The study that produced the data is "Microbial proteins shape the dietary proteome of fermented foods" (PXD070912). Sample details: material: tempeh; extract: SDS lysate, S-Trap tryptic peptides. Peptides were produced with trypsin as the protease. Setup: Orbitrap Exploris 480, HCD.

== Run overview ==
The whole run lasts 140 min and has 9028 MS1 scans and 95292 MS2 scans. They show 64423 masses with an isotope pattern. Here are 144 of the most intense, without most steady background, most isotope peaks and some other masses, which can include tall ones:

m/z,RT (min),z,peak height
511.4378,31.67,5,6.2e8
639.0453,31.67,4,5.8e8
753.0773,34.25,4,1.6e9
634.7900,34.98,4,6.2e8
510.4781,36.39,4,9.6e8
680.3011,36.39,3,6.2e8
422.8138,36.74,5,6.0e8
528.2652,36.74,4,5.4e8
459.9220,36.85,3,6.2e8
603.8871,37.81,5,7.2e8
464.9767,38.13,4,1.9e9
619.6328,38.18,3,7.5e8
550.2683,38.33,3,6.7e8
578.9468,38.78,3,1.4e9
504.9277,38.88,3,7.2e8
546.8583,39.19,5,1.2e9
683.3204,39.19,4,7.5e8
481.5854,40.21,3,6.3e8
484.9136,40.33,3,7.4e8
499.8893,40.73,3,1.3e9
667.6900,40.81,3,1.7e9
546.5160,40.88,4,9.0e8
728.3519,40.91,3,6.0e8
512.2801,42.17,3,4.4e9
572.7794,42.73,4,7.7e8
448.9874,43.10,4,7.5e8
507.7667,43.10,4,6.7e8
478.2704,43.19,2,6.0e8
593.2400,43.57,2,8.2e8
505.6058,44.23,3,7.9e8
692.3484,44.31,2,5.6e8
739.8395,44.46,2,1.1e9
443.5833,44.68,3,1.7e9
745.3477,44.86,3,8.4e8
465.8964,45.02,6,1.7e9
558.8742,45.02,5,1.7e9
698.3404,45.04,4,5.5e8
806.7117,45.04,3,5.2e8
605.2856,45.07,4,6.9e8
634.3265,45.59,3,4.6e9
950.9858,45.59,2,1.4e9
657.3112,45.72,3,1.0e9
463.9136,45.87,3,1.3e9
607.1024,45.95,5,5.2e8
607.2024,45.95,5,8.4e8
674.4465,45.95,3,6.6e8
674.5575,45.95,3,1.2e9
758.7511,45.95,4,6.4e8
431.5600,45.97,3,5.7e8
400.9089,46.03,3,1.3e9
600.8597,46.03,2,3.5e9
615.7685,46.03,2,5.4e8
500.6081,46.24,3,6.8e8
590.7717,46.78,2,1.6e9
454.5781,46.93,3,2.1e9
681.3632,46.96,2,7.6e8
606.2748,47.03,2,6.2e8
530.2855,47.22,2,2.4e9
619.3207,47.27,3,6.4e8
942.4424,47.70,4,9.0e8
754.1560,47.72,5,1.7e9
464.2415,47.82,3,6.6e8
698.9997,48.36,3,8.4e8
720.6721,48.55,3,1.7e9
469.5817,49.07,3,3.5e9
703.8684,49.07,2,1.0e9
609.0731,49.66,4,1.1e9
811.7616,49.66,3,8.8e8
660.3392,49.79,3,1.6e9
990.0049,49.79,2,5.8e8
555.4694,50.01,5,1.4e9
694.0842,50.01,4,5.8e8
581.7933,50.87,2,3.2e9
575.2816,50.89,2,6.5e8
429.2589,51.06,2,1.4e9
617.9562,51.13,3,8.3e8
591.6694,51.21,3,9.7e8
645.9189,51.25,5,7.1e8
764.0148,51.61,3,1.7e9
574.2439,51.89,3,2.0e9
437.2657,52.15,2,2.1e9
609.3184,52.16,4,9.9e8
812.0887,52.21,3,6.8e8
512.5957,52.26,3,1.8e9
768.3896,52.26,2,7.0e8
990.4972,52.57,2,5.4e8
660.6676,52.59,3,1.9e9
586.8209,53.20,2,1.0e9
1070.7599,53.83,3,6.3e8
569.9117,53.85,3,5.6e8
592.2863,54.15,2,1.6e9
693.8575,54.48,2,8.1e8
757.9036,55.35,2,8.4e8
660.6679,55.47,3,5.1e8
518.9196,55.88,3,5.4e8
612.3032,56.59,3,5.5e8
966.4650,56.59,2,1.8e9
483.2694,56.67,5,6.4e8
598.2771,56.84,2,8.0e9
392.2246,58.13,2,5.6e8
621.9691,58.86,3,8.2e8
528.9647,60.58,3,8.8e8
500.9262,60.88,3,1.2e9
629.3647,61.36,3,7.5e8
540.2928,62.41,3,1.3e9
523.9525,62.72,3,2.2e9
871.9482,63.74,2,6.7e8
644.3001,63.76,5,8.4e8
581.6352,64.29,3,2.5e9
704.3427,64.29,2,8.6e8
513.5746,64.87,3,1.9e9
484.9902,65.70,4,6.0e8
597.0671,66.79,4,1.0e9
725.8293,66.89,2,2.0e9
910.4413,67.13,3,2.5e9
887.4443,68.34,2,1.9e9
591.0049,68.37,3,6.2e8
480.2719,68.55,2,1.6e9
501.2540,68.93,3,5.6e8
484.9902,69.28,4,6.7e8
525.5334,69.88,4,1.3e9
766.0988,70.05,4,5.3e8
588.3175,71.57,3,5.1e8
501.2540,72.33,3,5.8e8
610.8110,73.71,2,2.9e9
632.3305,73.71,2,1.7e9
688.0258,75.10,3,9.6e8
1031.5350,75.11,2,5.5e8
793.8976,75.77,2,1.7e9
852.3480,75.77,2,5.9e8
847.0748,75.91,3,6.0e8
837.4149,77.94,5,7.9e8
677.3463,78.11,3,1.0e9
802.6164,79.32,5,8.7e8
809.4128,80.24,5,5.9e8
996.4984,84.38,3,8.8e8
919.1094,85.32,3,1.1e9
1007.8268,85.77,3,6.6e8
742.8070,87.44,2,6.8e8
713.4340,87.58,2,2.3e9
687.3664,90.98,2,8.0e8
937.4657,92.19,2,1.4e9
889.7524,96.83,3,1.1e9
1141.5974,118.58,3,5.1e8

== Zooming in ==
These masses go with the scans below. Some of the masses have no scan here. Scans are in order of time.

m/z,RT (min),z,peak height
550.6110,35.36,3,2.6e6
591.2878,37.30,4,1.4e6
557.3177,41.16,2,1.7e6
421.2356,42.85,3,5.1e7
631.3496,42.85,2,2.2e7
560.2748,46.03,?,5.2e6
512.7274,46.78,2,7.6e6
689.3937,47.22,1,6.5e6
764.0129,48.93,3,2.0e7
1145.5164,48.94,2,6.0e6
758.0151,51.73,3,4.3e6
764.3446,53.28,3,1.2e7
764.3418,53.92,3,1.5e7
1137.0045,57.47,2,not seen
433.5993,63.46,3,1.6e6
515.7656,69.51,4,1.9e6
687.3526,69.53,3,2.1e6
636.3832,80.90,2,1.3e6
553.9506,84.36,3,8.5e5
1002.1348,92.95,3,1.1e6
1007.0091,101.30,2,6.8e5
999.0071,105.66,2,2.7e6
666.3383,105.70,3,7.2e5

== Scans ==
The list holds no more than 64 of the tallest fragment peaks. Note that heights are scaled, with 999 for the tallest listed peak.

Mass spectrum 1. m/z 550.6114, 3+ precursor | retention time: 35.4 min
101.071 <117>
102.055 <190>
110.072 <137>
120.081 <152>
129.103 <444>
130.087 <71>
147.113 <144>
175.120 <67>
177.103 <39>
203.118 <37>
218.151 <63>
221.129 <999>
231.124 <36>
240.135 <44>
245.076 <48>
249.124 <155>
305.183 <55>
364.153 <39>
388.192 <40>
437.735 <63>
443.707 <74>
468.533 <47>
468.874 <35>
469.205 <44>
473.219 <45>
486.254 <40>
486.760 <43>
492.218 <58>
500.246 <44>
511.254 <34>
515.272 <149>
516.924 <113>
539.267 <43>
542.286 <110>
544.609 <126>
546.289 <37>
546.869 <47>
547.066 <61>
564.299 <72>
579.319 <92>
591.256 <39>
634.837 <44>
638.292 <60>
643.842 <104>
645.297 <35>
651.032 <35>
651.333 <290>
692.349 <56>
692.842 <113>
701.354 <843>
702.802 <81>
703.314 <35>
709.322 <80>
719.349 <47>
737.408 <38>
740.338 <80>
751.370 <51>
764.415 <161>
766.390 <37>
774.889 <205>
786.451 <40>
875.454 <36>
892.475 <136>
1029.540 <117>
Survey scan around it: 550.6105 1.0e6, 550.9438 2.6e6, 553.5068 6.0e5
Proposed sequence: TFDEKHQLSSTASAK
How sure: very strong, 99%
Fragment assignments:
| m/z | ion |
|---|---|
| 101.071 | imm(Q) |
| 102.055 | imm(E) |
| 110.072 | imm(H) |
| 120.081 | imm(F) |
| 129.103 | y1-H2O |
| 130.087 | y1-NH3 |
| 147.113 | y1 |
| 218.151 | y2 |
| 221.129 | a2 |
| 245.076 | internal-DE |
| 249.124 | b2 |
| 305.183 | y3 |
| 364.153 | b3 |
| 437.735 | y9-H2O²⁺ |
| 443.707 | b7²⁺ |
| 500.246 | b8²⁺ |
| 515.272 | y10²⁺ |
| 544.609 | parent-H2O³⁺ |
| 546.289 | y6-H2O |
| 564.299 | y6 |
| 579.319 | y11²⁺ |
| 634.837 | y12-H2O²⁺ |
| 643.842 | y12²⁺ |
| 651.333 | y7 |
| 692.349 | y13-H2O²⁺ |
| 692.842 | y13-NH3²⁺ |
| 701.354 | y13²⁺ |
| 740.338 | b6-H2O |
| 764.415 | y8 |
| 774.889 | y14²⁺ |
| 875.454 | y9-NH3 |
| 892.475 | y9 |
| 1029.540 | y10 |

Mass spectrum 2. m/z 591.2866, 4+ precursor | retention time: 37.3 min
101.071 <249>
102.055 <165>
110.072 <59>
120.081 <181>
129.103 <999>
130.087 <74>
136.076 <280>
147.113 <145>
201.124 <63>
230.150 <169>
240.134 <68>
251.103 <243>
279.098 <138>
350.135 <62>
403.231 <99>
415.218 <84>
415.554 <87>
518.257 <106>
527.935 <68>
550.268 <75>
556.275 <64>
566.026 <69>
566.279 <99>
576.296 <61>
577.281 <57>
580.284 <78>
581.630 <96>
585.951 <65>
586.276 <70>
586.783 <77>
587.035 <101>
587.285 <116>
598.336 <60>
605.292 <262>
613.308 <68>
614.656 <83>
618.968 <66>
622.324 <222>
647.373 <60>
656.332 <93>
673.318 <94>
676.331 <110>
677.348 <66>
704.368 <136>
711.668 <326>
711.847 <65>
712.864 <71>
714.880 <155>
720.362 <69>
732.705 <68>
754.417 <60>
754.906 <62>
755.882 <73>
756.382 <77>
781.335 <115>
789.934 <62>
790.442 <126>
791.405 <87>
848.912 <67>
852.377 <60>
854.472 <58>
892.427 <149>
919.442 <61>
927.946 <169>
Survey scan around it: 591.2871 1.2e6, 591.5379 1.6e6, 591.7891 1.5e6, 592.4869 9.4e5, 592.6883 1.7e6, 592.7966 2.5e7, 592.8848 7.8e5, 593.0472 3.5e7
Proposed sequence: TKDYASDAAQKTKDYASDGAQK
How sure: very strong, 99%
Fragment assignments:
| m/z | ion |
|---|---|
| 101.071 | imm(Q) |
| 129.103 | y1-H2O |
| 130.087 | y1-NH3 |
| 136.076 | imm(Y) |
| 147.113 | y1 |
| 230.150 | b2 |
| 251.103 | internal-DY-CO |
| 279.098 | internal-DY |
| 350.135 | internal-DYA |
| 403.231 | y4 |
| 518.257 | y5 |
| 527.935 | y15³⁺ |
| 566.026 | y21⁴⁺ |
| 566.279 | y16³⁺ |
| 586.783 | parent-H2O⁴⁺ |
| 587.035 | parent-NH3⁴⁺ |
| 587.285 | y6-H2O |
| 605.292 | y6 |
| 618.968 | y18³⁺ |
| 656.332 | y12²⁺ |
| 673.318 | y19³⁺ |
| 676.331 | y7 |
| 711.668 | y20³⁺ |
| 711.847 | y13-NH3²⁺ |
| 720.362 | y13²⁺ |
| 755.882 | y14²⁺ |
| 756.382 | y14²⁺+i |
| 781.335 | b7 |
| 791.405 | y15²⁺ |
| 848.912 | y16²⁺ |
| 852.377 | b8 |
| 892.427 | y17²⁺ |
| 919.442 | y18-NH3²⁺ |
| 927.946 | y18²⁺ |

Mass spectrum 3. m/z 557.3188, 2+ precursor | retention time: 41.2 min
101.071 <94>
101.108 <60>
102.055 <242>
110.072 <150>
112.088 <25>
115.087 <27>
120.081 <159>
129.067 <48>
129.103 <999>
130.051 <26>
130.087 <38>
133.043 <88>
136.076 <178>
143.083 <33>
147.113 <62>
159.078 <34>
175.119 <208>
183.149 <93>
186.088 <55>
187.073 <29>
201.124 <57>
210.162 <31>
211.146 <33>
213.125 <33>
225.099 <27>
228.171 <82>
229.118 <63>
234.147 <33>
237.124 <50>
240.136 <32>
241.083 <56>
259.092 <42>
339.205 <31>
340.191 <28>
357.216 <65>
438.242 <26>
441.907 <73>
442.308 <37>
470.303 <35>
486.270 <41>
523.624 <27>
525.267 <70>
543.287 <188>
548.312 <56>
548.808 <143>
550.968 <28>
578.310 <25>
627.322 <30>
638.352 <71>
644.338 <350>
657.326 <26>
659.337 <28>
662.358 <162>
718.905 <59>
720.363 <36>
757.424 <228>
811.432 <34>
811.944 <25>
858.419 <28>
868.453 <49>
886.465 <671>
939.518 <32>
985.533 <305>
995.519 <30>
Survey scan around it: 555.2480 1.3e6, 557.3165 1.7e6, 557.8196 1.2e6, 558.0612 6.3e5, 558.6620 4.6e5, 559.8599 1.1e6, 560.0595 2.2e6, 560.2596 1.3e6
Proposed sequence: KVEITGPVDR
How sure: very strong, 99%
Fragment assignments:
| m/z | ion |
|---|---|
| 101.108 | a1 |
| 102.055 | imm(E) |
| 112.088 | imm(R-NH3) |
| 159.078 | internal-TG |
| 175.119 | y1 |
| 201.124 | internal-VE-CO |
| 210.162 | b2-H2O |
| 211.146 | b2-NH3 |
| 228.171 | b2 |
| 229.118 | internal-VE |
| 339.205 | b3-H2O |
| 340.191 | b3-NH3 |
| 357.216 | b3 |
| 470.303 | b4 |
| 486.270 | y4 |
| 543.287 | y5 |
| 548.312 | parent-H2O²⁺ |
| 548.808 | parent-NH3²⁺ |
| 644.338 | y6 |
| 757.424 | y7 |
| 868.453 | y8-H2O |
| 886.465 | y8 |
| 939.518 | b9 |
| 985.533 | y9 |

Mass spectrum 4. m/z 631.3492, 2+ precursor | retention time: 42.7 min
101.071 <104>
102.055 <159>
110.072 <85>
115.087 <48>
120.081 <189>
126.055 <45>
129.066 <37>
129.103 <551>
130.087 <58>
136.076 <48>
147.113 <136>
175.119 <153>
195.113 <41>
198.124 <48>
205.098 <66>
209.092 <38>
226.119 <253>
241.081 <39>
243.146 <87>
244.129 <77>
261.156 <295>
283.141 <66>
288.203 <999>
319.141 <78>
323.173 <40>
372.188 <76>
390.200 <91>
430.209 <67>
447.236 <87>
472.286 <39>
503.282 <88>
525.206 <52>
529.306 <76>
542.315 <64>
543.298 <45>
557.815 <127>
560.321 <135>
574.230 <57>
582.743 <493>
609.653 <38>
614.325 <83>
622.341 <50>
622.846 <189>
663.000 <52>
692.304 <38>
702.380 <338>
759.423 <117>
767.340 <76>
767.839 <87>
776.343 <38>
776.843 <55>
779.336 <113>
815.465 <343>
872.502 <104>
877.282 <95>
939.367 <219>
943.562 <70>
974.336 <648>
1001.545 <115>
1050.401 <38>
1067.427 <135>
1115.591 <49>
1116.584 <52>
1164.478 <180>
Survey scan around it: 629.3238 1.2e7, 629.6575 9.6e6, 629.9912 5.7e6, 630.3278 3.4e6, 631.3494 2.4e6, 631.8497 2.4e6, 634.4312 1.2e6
Proposed sequence: FGNKLAQIENK
How sure: very strong, 99%
Fragment assignments:
| m/z | ion |
|---|---|
| 101.071 | imm(Q) |
| 102.055 | imm(E) |
| 120.081 | imm(F) |
| 129.103 | y1-H2O |
| 130.087 | y1-NH3 |
| 147.113 | y1 |
| 205.098 | b2 |
| 243.146 | y2-H2O |
| 244.129 | y2-NH3 |
| 261.156 | y2 |
| 319.141 | b3 |
| 372.188 | y3-H2O |
| 390.200 | y3 |
| 430.209 | b4-NH3 |
| 447.236 | b4 |
| 472.286 | y8²⁺ |
| 503.282 | y4 |
| 529.306 | y9²⁺ |
| 542.315 | b5-H2O |
| 543.298 | b5-NH3 |
| 557.815 | y10²⁺ |
| 560.321 | b5 |
| 622.341 | parent-H2O²⁺ |
| 702.380 | y6 |
| 759.423 | b7 |
| 815.465 | y7 |
| 872.502 | b8 |
| 943.562 | y8 |
| 1001.545 | b9 |
| 1115.591 | b10 |

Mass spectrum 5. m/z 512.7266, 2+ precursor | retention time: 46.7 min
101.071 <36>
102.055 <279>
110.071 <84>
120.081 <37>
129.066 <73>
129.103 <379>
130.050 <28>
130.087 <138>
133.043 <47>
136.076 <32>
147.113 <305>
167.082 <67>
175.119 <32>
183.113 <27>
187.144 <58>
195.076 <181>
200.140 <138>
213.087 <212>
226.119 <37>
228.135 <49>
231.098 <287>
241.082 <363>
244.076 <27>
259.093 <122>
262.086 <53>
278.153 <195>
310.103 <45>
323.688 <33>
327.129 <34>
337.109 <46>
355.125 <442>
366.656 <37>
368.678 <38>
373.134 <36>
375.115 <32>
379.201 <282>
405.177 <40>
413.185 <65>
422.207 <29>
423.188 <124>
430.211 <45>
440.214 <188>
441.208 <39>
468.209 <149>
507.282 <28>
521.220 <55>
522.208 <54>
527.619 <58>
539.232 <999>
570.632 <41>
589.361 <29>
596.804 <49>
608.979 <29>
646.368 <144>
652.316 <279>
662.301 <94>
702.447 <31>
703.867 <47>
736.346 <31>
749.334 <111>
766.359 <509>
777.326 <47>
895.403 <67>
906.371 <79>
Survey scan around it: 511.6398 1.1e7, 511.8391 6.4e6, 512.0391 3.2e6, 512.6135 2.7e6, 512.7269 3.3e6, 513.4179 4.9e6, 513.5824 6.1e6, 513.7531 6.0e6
Proposed sequence: EENIC[Carbamidomethyl]TMK
How sure: very strong, 99%
Fragment assignments:
| m/z | ion |
|---|---|
| 102.055 | a1 |
| 129.103 | y1-H2O |
| 130.087 | y1-NH3 |
| 133.043 | imm(C(cam)) |
| 147.113 | y1 |
| 200.140 | internal-NI-CO |
| 228.135 | internal-NI |
| 231.098 | a2 |
| 241.082 | b2-H2O |
| 244.076 | internal-C[Carbamidomethyl]T-H2O |
| 259.093 | b2 |
| 262.086 | internal-C[Carbamidomethyl]T |
| 278.153 | y2 |
| 355.125 | b3-H2O |
| 373.134 | b3 |
| 379.201 | y3 |
| 468.209 | b4-H2O |
| 521.220 | y4-H2O |
| 522.208 | y4-NH3 |
| 539.232 | y4 |
| 652.316 | y5 |
| 749.334 | y6-NH3 |
| 766.359 | y6 |
| 895.403 | y7 |

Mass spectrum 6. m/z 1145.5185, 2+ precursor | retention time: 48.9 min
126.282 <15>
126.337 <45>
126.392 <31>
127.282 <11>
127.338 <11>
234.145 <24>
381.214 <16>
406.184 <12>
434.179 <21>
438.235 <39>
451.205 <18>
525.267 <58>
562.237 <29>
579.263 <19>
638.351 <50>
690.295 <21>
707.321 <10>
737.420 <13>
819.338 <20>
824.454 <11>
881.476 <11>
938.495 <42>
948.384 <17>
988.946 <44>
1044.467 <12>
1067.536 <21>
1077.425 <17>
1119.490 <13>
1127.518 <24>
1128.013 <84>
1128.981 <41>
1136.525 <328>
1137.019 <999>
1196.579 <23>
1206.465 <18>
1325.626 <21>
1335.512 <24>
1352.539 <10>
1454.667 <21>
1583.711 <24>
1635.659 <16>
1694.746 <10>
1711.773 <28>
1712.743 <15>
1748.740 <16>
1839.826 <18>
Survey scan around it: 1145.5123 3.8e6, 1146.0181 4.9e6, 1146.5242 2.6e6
Proposed sequence: QGQHQQEEEEEGGSVLSGFSK
How sure: very strong, 99%
Fragment assignments:
| m/z | ion |
|---|---|
| 234.145 | y2 |
| 381.214 | y3 |
| 434.179 | b4-NH3 |
| 438.235 | y4 |
| 451.205 | b4 |
| 525.267 | y5 |
| 562.237 | b5-NH3 |
| 579.263 | b5 |
| 638.351 | y6 |
| 690.295 | b6-NH3 |
| 707.321 | b6 |
| 737.420 | y7 |
| 819.338 | b7-NH3 |
| 824.454 | y8 |
| 881.476 | y9 |
| 938.495 | y10 |
| 948.384 | b8-NH3 |
| 988.946 | y18²⁺ |
| 1044.467 | y19-NH3²⁺ |
| 1067.536 | y11 |
| 1077.425 | b9-NH3 |
| 1196.579 | y12 |
| 1206.465 | b10-NH3 |
| 1325.626 | y13 |
| 1335.512 | b11-NH3 |
| 1352.539 | b11 |
| 1454.667 | y14 |
| 1583.711 | y15 |
| 1635.659 | b15-NH3 |
| 1694.746 | y16-NH3 |
| 1711.773 | y16 |
| 1748.740 | b16-NH3 |
| 1839.826 | y17 |

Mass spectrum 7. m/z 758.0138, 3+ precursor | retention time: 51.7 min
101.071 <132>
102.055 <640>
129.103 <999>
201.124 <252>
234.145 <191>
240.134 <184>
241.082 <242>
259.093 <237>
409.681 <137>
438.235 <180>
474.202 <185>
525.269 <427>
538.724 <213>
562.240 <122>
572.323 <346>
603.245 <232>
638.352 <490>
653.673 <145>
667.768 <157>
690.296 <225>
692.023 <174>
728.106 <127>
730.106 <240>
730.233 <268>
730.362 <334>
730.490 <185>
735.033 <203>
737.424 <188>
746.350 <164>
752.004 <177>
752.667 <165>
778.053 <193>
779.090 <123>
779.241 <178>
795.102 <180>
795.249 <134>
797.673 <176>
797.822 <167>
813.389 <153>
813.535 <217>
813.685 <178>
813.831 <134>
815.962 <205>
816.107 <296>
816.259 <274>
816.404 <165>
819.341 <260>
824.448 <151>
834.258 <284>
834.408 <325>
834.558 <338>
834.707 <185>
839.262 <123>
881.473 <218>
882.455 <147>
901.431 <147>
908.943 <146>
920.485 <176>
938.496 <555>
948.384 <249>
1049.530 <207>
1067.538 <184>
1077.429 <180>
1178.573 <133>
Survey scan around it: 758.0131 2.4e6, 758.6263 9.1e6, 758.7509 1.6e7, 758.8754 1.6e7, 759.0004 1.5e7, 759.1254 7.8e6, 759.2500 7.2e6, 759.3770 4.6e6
Proposed sequence: QGQHQQEEEE[Dehydrated]EGGSVLSGFSK
How sure: weak, 40%
Not ruled out: QGQHQQEEE[Dehydrated]EEGGSVLSGFSK - very weak, 20%; QGQHQQEE[Dehydrated]EEEGGSVLSGFSK - very weak, 15%; QGQHQQE[Dehydrated]EEEEGGSVLSGFSK - very weak, 5%
These differ only in where the modification sits.
Fragment assignments for the first candidate:
| m/z | ion |
|---|---|
| 101.071 | a1 |
| 102.055 | imm(E) |
| 129.103 | y1-H2O |
| 234.145 | y2 |
| 409.681 | b7-H2O²⁺ |
| 438.235 | y4 |
| 474.202 | b8-H2O²⁺ |
| 525.269 | y5 |
| 538.724 | b9-H2O²⁺ |
| 562.240 | b5-NH3 |
| 603.245 | b10²⁺ |
| 638.352 | y6 |
| 667.768 | b11²⁺ |
| 690.296 | b6-NH3 |
| 737.424 | y7 |
| 752.004 | parent-H2O³⁺ |
| 819.341 | b7-NH3 |
| 824.448 | y8 |
| 881.473 | y9 |
| 920.485 | y10-H2O |
| 938.496 | y10 |
| 948.384 | b8-NH3 |
| 1049.530 | y11-H2O |
| 1067.538 | y11 |
| 1077.429 | b9-NH3 |
| 1178.573 | y12 |

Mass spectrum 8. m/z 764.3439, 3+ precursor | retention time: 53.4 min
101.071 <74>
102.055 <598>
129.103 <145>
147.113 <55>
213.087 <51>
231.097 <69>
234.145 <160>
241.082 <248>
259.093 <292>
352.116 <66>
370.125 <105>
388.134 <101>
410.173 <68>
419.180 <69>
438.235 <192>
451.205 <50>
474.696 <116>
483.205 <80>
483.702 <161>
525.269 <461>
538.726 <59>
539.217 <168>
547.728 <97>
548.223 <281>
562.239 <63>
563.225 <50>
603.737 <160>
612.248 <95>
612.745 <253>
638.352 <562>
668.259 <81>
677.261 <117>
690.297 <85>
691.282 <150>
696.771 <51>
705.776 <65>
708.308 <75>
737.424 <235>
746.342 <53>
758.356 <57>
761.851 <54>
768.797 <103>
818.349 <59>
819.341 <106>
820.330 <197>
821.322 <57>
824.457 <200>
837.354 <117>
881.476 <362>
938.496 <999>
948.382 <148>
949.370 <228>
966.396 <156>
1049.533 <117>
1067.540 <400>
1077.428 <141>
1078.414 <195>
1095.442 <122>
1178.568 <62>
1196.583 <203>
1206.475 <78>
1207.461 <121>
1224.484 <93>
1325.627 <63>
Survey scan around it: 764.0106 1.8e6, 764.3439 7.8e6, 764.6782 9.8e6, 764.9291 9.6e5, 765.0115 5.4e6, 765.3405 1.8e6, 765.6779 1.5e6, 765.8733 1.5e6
Compared with scan 6, this peptide measures about 0.99 Da heavier. Shared peaks include that scan's y6, y7, y8, y9, y10, y11, y12 and y13. Shifted by that mass: that scan's b6 to 708.308.
Proposed sequence: QGQHQ[Deamidated]QEEEEEGGSVLSGFSK
How sure: moderate, 80%
Not ruled out: QGQHQQ[Deamidated]EEEEEGGSVLSGFSK - very weak, 15%; QGQ[Deamidated]HQQEEEEEGGSVLSGFSK - very weak, 5%
These differ only in where the modification sits.
Fragment assignments for the first candidate:
| m/z | ion |
|---|---|
| 101.071 | a1 |
| 102.055 | imm(E) |
| 129.103 | y1-H2O |
| 147.113 | y1 |
| 231.097 | internal-EE-CO |
| 234.145 | y2 |
| 241.082 | internal-EE-H2O |
| 259.093 | internal-EE |
| 370.125 | internal-EEE-H2O |
| 388.134 | internal-EEE |
| 410.173 | b7-H2O²⁺ |
| 419.180 | b7²⁺ |
| 438.235 | y4 |
| 451.205 | b4 |
| 474.696 | b8-H2O²⁺ |
| 483.702 | b8²⁺ |
| 525.269 | y5 |
| 539.217 | b9-H2O²⁺ |
| 548.223 | b9²⁺ |
| 562.239 | b5-H2O |
| 563.225 | b5-NH3 |
| 603.737 | b10-H2O²⁺ |
| 612.745 | b10²⁺ |
| 638.352 | y6 |
| 668.259 | b11-H2O²⁺ |
| 677.261 | b11²⁺ |
| 690.297 | b6-H2O |
| 691.282 | b6-NH3 |
| 696.771 | b12-H2O²⁺ |
| 705.776 | b12²⁺ |
| 708.308 | b6 |
| 737.424 | y7 |
| 768.797 | b14-H2O²⁺ |
| 819.341 | b7-H2O |
| 820.330 | b7-NH3 |
| 824.457 | y8 |
| 837.354 | b7 |
| 881.476 | y9 |
| 938.496 | y10 |
| 948.382 | b8-H2O |
| 949.370 | b8-NH3 |
| 966.396 | b8 |
| 1049.533 | y11-H2O |
| 1067.540 | y11 |
| 1077.428 | b9-H2O |
| 1078.414 | b9-NH3 |
| 1095.442 | b9 |
| 1178.568 | y12-H2O |
| 1196.583 | y12 |
| 1206.475 | b10-H2O |
| 1207.461 | b10-NH3 |
| 1224.484 | b10 |
| 1325.627 | y13 |

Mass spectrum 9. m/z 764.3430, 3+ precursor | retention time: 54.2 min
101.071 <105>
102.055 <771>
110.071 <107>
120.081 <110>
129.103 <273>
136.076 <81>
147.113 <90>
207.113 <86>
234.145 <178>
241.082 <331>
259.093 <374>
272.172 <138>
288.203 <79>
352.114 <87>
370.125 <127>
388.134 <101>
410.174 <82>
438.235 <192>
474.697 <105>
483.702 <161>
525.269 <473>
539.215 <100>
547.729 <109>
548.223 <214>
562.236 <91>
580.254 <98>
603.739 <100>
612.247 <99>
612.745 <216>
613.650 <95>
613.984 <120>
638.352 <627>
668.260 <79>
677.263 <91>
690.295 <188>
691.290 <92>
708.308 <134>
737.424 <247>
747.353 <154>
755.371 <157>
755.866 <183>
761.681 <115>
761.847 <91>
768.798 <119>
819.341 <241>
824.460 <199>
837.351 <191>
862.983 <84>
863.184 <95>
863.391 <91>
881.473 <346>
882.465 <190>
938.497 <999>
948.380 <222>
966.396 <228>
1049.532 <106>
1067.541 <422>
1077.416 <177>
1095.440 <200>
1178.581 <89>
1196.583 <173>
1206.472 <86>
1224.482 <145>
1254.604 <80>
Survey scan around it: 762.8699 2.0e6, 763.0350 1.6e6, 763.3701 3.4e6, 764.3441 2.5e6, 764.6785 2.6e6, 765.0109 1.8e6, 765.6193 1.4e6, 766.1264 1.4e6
Against scan 6, the neutral mass is about 0.98 Da heavier. Shared peaks include that scan's y5, y6, y7, y8, y9, y10, y11 and y12. Shifted by that mass: scan 6's b5 to 580.254, b6 to 708.308.
Proposed sequence: Q[Deamidated]GQHQQEEEEEGGSVLSGFSK
How sure: moderate, 65%
Not ruled out: QGQHQ[Deamidated]QEEEEEGGSVLSGFSK - very weak, 15%; QGQ[Deamidated]HQQEEEEEGGSVLSGFSK - very weak, 10%
These differ only in where the modification sits.
Fragment assignments for the first candidate:
| m/z | ion |
|---|---|
| 101.071 | imm(Q) |
| 102.055 | a1 |
| 110.071 | imm(H) |
| 120.081 | imm(F) |
| 129.103 | y1-H2O |
| 147.113 | y1 |
| 234.145 | y2 |
| 241.082 | internal-EE-H2O |
| 259.093 | internal-EE |
| 370.125 | internal-EEE-H2O |
| 388.134 | internal-EEE |
| 410.174 | b7-H2O²⁺ |
| 438.235 | y4 |
| 474.697 | b8-H2O²⁺ |
| 483.702 | b8²⁺ |
| 525.269 | y5 |
| 539.215 | b9-H2O²⁺ |
| 548.223 | b9²⁺ |
| 562.236 | b5-H2O |
| 580.254 | b5 |
| 603.739 | b10-H2O²⁺ |
| 612.745 | b10²⁺ |
| 638.352 | y6 |
| 668.260 | b11-H2O²⁺ |
| 677.263 | b11²⁺ |
| 690.295 | b6-H2O |
| 708.308 | b6 |
| 737.424 | y7 |
| 768.798 | b14-H2O²⁺ |
| 819.341 | b7-H2O |
| 824.460 | y8 |
| 837.351 | b7 |
| 881.473 | y9 |
| 938.497 | y10 |
| 948.380 | b8-H2O |
| 966.396 | b8 |
| 1049.532 | y11-H2O |
| 1067.541 | y11 |
| 1077.416 | b9-H2O |
| 1095.440 | b9 |
| 1178.581 | y12-H2O |
| 1196.583 | y12 |
| 1206.472 | b10-H2O |
| 1224.482 | b10 |

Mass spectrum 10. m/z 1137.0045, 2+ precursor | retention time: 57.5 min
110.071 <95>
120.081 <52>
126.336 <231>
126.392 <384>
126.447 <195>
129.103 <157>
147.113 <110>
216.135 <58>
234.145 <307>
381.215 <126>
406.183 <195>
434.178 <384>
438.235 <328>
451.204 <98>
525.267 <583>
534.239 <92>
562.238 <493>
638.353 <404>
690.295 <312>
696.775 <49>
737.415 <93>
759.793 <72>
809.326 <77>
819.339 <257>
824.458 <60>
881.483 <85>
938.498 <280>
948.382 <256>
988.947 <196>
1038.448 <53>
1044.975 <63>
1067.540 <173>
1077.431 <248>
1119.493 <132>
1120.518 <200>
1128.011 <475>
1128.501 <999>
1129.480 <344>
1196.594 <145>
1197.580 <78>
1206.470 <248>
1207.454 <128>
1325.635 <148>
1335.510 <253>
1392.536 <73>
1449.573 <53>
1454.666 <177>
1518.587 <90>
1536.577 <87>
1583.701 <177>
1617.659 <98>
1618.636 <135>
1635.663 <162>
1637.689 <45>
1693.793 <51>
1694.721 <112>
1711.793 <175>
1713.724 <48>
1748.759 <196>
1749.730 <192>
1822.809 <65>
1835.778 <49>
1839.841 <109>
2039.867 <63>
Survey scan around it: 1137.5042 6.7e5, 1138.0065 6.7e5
Against scan 6, this peptide measures about 17.03 Da lighter. The peaks in common include scan 6's y11, y12, y13, y14, y15, y16, y17 and y18²⁺. Shifted by that mass: that scan's b4 to 434.178, b5 to 562.238, b6 to 690.295, b11 to 1335.510.
Proposed sequence: [Gln->pyro-Glu]-QGQHQQEEEEEGGSVLSGFSK
How sure: very strong, 99%
Fragment assignments:
| m/z | ion |
|---|---|
| 110.071 | imm(H) |
| 120.081 | imm(F) |
| 129.103 | y1-H2O |
| 147.113 | y1 |
| 216.135 | y2-H2O |
| 234.145 | y2 |
| 381.215 | y3 |
| 406.183 | a4 |
| 434.178 | b4 |
| 438.235 | y4 |
| 451.204 | internal-GQHQ |
| 525.267 | y5 |
| 562.238 | b5 |
| 638.353 | y6 |
| 690.295 | b6 |
| 696.775 | b12²⁺ |
| 737.415 | y7 |
| 759.793 | b14-H2O²⁺ |
| 809.326 | b15-H2O²⁺ |
| 819.339 | b7 |
| 824.458 | y8 |
| 881.483 | y9 |
| 938.498 | y10 |
| 948.382 | b8 |
| 988.947 | y18²⁺ |
| 1067.540 | y11 |
| 1077.431 | b9 |
| 1128.011 | parent-H2O²⁺ |
| 1128.501 | parent-NH3²⁺ |
| 1196.594 | y12 |
| 1206.470 | b10 |
| 1325.635 | y13 |
| 1335.510 | b11 |
| 1392.536 | b12 |
| 1449.573 | b13 |
| 1454.666 | y14 |
| 1518.587 | b14-H2O |
| 1536.577 | b14 |
| 1583.701 | y15 |
| 1617.659 | b15-H2O |
| 1618.636 | b15-NH3 |
| 1635.663 | b15 |
| 1694.721 | y16-NH3 |
| 1711.793 | y16 |
| 1748.759 | b16 |
| 1822.809 | y17-NH3 |
| 1835.778 | b17 |
| 1839.841 | y17 |
| 2039.867 | b19 |

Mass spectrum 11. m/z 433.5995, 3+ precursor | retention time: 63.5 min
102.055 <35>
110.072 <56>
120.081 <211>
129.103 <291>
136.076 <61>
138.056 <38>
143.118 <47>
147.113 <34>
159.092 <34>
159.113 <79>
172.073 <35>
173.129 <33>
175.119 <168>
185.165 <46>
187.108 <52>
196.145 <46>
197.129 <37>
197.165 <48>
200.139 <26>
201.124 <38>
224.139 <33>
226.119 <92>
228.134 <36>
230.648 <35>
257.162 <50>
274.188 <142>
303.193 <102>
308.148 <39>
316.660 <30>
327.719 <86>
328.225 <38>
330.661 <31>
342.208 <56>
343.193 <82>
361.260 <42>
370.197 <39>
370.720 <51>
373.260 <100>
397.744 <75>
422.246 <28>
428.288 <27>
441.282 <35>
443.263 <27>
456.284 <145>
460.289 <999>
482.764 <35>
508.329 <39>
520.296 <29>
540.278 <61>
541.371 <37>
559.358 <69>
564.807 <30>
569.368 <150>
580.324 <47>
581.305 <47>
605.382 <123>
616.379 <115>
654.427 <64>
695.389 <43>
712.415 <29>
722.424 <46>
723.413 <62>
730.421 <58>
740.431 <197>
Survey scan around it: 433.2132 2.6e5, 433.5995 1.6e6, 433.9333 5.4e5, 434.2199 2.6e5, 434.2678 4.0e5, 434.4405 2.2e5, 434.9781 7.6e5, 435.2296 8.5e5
Proposed sequence: KVDLLNGVSVVR
How sure: very strong, 99%
Fragment assignments:
| m/z | ion |
|---|---|
| 159.113 | internal-VS-CO |
| 172.073 | internal-NG |
| 175.119 | y1 |
| 187.108 | internal-VS |
| 200.139 | internal-LN-CO |
| 228.134 | internal-LN |
| 230.648 | y4²⁺ |
| 257.162 | y2-NH3 |
| 274.188 | y2 |
| 342.208 | b6²⁺ |
| 370.720 | b7²⁺ |
| 373.260 | y3 |
| 428.288 | a4 |
| 443.263 | y4-NH3 |
| 456.284 | b4 |
| 460.289 | y4 |
| 541.371 | a5 |
| 559.358 | y5 |
| 569.368 | b5 |
| 616.379 | y6 |
| 712.415 | y7-H2O |
| 722.424 | b7-H2O |
| 730.421 | y7 |
| 740.431 | b7 |

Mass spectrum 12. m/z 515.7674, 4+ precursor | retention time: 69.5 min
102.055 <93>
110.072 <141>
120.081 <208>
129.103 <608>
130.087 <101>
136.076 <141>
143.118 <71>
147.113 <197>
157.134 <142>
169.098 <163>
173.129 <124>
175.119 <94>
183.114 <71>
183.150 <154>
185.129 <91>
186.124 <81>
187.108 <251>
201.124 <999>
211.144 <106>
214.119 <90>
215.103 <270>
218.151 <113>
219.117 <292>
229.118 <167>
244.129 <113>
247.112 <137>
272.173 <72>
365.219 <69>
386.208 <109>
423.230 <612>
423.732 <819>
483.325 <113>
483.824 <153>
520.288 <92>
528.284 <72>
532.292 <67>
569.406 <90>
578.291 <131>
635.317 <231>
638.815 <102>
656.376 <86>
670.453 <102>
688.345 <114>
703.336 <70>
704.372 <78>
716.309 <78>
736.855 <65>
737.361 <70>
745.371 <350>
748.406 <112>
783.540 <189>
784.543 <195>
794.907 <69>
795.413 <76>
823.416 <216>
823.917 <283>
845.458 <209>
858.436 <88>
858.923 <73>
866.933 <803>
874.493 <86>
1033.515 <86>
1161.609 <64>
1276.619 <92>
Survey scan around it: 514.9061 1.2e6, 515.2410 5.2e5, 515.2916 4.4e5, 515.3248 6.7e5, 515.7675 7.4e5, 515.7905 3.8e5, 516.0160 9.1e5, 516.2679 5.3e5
Proposed sequence: VDISGVNVDKFDDKYFAK
How sure: very strong, 99%
Fragment assignments:
| m/z | ion |
|---|---|
| 120.081 | imm(F) |
| 129.103 | y1-H2O |
| 130.087 | y1-NH3 |
| 136.076 | imm(Y) |
| 147.113 | y1 |
| 183.114 | y3²⁺ |
| 186.124 | internal-VN-CO |
| 187.108 | a2 |
| 201.124 | y2-NH3 |
| 214.119 | internal-VN |
| 215.103 | b2 |
| 218.151 | y2 |
| 229.118 | internal-DI |
| 244.129 | internal-DK |
| 365.219 | y3 |
| 386.208 | y6²⁺ |
| 528.284 | y4 |
| 578.291 | y15³⁺ |
| 638.815 | y10²⁺ |
| 656.376 | y5 |
| 688.345 | y11²⁺ |
| 736.855 | y12-NH3²⁺ |
| 737.361 | y12-NH3²⁺+i |
| 745.371 | y12²⁺ |
| 794.907 | y13²⁺ |
| 795.413 | y13²⁺+i |
| 823.416 | y14²⁺ |
| 823.917 | y14²⁺+i |
| 866.933 | y15²⁺ |
| 1276.619 | y10 |

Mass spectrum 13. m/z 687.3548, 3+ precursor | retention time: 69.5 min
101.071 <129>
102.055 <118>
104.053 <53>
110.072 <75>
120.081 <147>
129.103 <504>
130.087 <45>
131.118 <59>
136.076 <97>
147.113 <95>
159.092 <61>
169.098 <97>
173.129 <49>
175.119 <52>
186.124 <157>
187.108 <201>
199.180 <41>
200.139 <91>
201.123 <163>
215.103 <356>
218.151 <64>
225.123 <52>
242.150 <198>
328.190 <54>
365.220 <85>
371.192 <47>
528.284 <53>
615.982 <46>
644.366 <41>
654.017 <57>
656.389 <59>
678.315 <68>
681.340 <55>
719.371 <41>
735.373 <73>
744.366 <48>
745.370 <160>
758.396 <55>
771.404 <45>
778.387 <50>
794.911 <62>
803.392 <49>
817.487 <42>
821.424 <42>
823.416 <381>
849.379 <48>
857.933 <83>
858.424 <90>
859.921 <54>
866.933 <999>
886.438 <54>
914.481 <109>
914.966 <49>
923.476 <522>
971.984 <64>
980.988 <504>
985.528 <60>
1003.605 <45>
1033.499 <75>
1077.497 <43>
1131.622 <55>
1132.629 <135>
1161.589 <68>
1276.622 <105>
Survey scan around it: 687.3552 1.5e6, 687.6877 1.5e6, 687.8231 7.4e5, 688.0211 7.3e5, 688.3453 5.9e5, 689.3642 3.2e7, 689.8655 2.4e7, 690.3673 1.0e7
Same neutral mass as scan 12, at another charge and at about the same time. Shared peaks include that scan's y2, y3, y4, y10, y12²⁺, y13²⁺, y14²⁺ and y15²⁺.
Proposed sequence: VDISGVNVDKFDDKYFAK
How sure: very strong, 99%
Fragment assignments:
| m/z | ion |
|---|---|
| 120.081 | imm(F) |
| 129.103 | y1-H2O |
| 130.087 | y1-NH3 |
| 136.076 | imm(Y) |
| 147.113 | y1 |
| 187.108 | a2 |
| 200.139 | y2-H2O |
| 201.123 | y2-NH3 |
| 215.103 | b2 |
| 218.151 | y2 |
| 328.190 | b3 |
| 365.220 | y3 |
| 528.284 | y4 |
| 615.982 | y16³⁺ |
| 681.340 | parent-H2O³⁺ |
| 745.370 | y12²⁺ |
| 771.404 | y6 |
| 794.911 | y13²⁺ |
| 823.416 | y14²⁺ |
| 857.933 | y15-H2O²⁺ |
| 858.424 | y15-NH3²⁺ |
| 866.933 | y15²⁺ |
| 886.438 | y7 |
| 914.966 | y16-NH3²⁺ |
| 923.476 | y16²⁺ |
| 971.984 | y17-H2O²⁺ |
| 980.988 | y17²⁺ |
| 1033.499 | y8 |
| 1161.589 | y9 |
| 1276.622 | y10 |

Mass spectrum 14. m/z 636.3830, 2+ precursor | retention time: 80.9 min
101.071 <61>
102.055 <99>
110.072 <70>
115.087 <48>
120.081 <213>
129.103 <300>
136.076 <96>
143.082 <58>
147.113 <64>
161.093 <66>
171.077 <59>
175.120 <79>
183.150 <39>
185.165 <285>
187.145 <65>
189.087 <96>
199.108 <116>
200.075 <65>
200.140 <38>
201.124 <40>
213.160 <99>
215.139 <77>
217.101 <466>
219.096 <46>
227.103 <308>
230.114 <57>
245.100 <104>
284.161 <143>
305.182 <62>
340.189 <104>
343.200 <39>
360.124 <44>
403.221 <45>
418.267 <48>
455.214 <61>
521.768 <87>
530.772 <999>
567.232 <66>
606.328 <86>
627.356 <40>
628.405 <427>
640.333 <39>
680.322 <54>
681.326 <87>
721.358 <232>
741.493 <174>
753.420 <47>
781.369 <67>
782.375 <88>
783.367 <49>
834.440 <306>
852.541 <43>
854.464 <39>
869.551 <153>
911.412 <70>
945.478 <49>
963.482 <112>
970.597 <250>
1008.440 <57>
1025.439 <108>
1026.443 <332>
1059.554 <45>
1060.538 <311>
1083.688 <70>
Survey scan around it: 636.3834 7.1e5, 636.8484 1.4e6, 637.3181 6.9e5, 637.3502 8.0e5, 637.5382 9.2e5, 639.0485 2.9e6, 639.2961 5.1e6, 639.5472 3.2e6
Proposed sequence: STLTQIPLLGTK
How sure: very strong, 99%
Fragment assignments:
| m/z | ion |
|---|---|
| 101.071 | imm(Q) |
| 129.103 | y1-H2O |
| 147.113 | y1 |
| 161.093 | a2 |
| 171.077 | b2-H2O |
| 189.087 | b2 |
| 284.161 | b3-H2O |
| 305.182 | y3 |
| 343.200 | internal-LTQ |
| 403.221 | b4 |
| 418.267 | y4 |
| 628.405 | y6 |
| 741.493 | y7 |
| 869.551 | y8 |
| 970.597 | y9 |
| 1083.688 | y10 |

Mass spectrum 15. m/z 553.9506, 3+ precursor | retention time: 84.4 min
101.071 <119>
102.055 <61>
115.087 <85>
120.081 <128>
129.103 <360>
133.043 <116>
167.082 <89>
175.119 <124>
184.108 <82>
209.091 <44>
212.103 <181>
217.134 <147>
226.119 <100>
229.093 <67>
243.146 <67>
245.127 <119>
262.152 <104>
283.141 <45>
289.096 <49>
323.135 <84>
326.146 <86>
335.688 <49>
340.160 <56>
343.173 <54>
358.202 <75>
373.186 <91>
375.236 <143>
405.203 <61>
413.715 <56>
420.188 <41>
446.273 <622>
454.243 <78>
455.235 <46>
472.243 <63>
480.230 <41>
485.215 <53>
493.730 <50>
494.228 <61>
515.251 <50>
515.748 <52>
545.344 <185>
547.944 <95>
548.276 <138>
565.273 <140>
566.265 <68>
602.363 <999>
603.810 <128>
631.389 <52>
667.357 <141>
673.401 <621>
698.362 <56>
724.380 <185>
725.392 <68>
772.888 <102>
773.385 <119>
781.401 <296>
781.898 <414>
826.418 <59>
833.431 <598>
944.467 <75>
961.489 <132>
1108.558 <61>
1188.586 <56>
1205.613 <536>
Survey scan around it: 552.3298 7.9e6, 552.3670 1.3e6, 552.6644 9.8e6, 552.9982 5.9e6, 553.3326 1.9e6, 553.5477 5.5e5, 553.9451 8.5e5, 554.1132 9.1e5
Proposed sequence: none found

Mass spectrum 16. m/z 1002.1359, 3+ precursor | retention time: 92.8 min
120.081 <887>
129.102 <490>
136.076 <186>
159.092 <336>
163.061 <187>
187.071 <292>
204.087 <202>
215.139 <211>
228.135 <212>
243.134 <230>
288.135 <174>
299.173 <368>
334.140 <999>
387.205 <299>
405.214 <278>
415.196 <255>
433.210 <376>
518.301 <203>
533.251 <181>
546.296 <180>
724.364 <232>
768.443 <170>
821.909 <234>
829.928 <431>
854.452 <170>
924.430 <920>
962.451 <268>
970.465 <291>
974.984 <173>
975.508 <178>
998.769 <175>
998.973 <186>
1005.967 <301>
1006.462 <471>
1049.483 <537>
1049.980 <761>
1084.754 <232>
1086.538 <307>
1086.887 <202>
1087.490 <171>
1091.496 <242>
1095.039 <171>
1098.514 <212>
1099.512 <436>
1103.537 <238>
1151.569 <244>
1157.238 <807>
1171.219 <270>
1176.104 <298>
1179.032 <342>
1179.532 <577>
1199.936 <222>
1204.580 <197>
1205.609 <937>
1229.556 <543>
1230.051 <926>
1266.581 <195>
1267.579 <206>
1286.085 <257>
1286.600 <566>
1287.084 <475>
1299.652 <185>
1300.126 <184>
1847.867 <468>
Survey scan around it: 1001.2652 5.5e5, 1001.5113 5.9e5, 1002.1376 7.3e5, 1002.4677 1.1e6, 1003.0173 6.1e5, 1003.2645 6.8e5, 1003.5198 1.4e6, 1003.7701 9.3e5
Proposed sequence: EGFVLTC[Carbamidomethyl]VSYPTADC[Carbamidomethyl]VIETHKEGDLY with an M+1 precursor
How sure: strong, 90%
Fragment assignments:
| m/z | ion |
|---|---|
| 120.081 | imm(F) |
| 136.076 | imm(Y) |
| 187.071 | b2 |
| 334.140 | b3 |
| 405.214 | a4 |
| 415.196 | b4-H2O |
| 433.210 | b4 |
| 518.301 | a5 |
| 546.296 | b5 |
| 724.364 | y6 |
| 924.430 | y16²⁺ |
| 962.451 | y8 |
| 1005.967 | y17²⁺ |
| 1006.462 | y17²⁺+i |
| 1049.483 | y18²⁺ |
| 1049.980 | y18²⁺+i |
| 1091.496 | y9 |
| 1179.032 | y20²⁺ |
| 1179.532 | y20²⁺+i |
| 1204.580 | y10 |
| 1229.556 | y21²⁺ |
| 1230.051 | y21²⁺+i |
| 1286.085 | y22²⁺ |
| 1847.867 | y16 |

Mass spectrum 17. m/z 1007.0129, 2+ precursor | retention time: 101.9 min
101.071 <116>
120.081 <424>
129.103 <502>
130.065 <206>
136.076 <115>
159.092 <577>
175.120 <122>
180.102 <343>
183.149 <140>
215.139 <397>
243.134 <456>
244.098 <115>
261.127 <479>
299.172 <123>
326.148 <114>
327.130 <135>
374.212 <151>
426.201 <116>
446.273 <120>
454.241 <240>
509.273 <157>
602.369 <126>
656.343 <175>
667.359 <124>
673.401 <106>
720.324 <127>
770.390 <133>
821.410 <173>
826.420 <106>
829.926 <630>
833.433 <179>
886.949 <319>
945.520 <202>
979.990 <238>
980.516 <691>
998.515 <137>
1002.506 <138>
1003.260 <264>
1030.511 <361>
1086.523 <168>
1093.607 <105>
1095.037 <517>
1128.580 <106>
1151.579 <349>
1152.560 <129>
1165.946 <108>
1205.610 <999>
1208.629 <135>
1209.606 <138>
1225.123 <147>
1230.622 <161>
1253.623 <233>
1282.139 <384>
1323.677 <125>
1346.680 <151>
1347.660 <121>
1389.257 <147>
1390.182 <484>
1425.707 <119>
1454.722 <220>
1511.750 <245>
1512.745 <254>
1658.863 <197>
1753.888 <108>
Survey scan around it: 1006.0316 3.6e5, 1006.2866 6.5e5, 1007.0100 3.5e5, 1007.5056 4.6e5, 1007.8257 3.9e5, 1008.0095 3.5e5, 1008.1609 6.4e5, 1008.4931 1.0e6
Proposed sequence: LM[Oxidation]LQSTDDLPLNFGFTGK
How sure: strong, 90%
Fragment assignments:
| m/z | ion |
|---|---|
| 101.071 | imm(Q) |
| 120.081 | imm(F) |
| 129.103 | y1-H2O |
| 261.127 | b2 |
| 374.212 | b3 |
| 509.273 | y5 |
| 656.343 | y6 |
| 770.390 | y7 |
| 980.516 | y9 |
| 1093.607 | y10 |
| 1208.629 | y11 |
| 1323.677 | y12 |
| 1511.750 | y14 |
| 1512.745 | y14+i |
Another precursor seems to contribute: IESEGGFIETWNPNNKPFQC[Carbamidomethyl]AGVALSR, charge 3, m/z 1007.83; its peaks: y1 175.120, b2 243.134, y4 446.273, y7 673.401, b7 720.324, y8 833.433, y11 1205.610

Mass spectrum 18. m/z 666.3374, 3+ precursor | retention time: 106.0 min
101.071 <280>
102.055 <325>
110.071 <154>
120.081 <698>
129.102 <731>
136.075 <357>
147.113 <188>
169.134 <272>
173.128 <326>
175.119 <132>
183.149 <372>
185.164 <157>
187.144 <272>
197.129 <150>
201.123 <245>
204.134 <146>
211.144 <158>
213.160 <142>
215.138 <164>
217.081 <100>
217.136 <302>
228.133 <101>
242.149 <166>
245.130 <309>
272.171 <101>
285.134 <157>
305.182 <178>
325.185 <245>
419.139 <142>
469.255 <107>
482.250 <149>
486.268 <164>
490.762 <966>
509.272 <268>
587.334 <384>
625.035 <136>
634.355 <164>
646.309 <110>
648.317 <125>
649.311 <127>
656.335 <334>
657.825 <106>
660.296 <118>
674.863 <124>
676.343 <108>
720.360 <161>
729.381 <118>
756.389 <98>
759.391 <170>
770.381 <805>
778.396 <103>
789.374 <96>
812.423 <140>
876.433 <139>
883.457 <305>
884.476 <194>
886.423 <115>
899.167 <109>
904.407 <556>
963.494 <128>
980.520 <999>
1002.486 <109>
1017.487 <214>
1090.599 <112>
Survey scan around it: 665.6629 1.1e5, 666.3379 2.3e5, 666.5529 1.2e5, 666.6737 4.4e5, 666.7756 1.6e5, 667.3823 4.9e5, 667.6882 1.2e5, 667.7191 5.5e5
Compared with scan 17, the neutral mass is about 16.02 Da lighter. Shared peaks include scan 17's y5, y6, y7 and y9.
Proposed sequence: LMLQSTDDLPLNFGFTGK
How sure: very strong, 99%
Fragment assignments:
| m/z | ion |
|---|---|
| 101.071 | imm(Q) |
| 120.081 | imm(F) |
| 129.102 | y1-H2O |
| 147.113 | y1 |
| 183.149 | internal-LP-CO |
| 204.134 | y2 |
| 211.144 | internal-LP |
| 217.081 | internal-TD |
| 217.136 | a2 |
| 228.133 | internal-LN |
| 242.149 | internal-LQ |
| 245.130 | b2 |
| 305.182 | y3 |
| 325.185 | internal-PLN |
| 419.139 | internal-STDD |
| 469.255 | b4-NH3 |
| 482.250 | y9-NH3²⁺ |
| 486.268 | b4 |
| 490.762 | y9²⁺ |
| 509.272 | y5 |
| 656.335 | y6 |
| 676.343 | internal-PLNFGF |
| 770.381 | y7 |
| 789.374 | b7 |
| 883.457 | y8 |
| 904.407 | b8 |
| 963.494 | y9-NH3 |
| 980.520 | y9 |
| 1017.487 | b9 |

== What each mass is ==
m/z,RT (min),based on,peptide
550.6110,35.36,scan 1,TFDEKHQLSSTASAK
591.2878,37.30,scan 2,TKDYASDAAQKTKDYASDGAQK
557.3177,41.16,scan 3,KVEITGPVDR
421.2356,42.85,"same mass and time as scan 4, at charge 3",FGNKLAQIENK
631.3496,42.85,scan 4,FGNKLAQIENK
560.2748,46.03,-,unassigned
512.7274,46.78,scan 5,EENIC[Carbamidomethyl]TMK
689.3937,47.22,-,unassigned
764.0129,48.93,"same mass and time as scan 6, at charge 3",QGQHQQEEEEEGGSVLSGFSK
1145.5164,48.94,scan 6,QGQHQQEEEEEGGSVLSGFSK
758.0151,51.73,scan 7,QGQHQQEEEE[Dehydrated]EGGSVLSGFSK (site uncertain)
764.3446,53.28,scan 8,QGQHQ[Deamidated]QEEEEEGGSVLSGFSK (site uncertain)
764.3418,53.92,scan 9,Q[Deamidated]GQHQQEEEEEGGSVLSGFSK (site uncertain)
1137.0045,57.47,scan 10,[Gln->pyro-Glu]-QGQHQQEEEEEGGSVLSGFSK
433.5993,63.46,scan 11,KVDLLNGVSVVR
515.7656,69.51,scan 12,VDISGVNVDKFDDKYFAK
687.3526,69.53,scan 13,VDISGVNVDKFDDKYFAK
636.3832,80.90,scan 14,STLTQIPLLGTK
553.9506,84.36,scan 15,unassigned
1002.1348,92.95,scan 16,EGFVLTC[Carbamidomethyl]VSYPTADC[Carbamidomethyl]VIETHKEGDLY with an M+1 precursor
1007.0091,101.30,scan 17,LM[Oxidation]LQSTDDLPLNFGFTGK
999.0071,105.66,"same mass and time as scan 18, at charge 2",LMLQSTDDLPLNFGFTGK
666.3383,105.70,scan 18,LMLQSTDDLPLNFGFTGK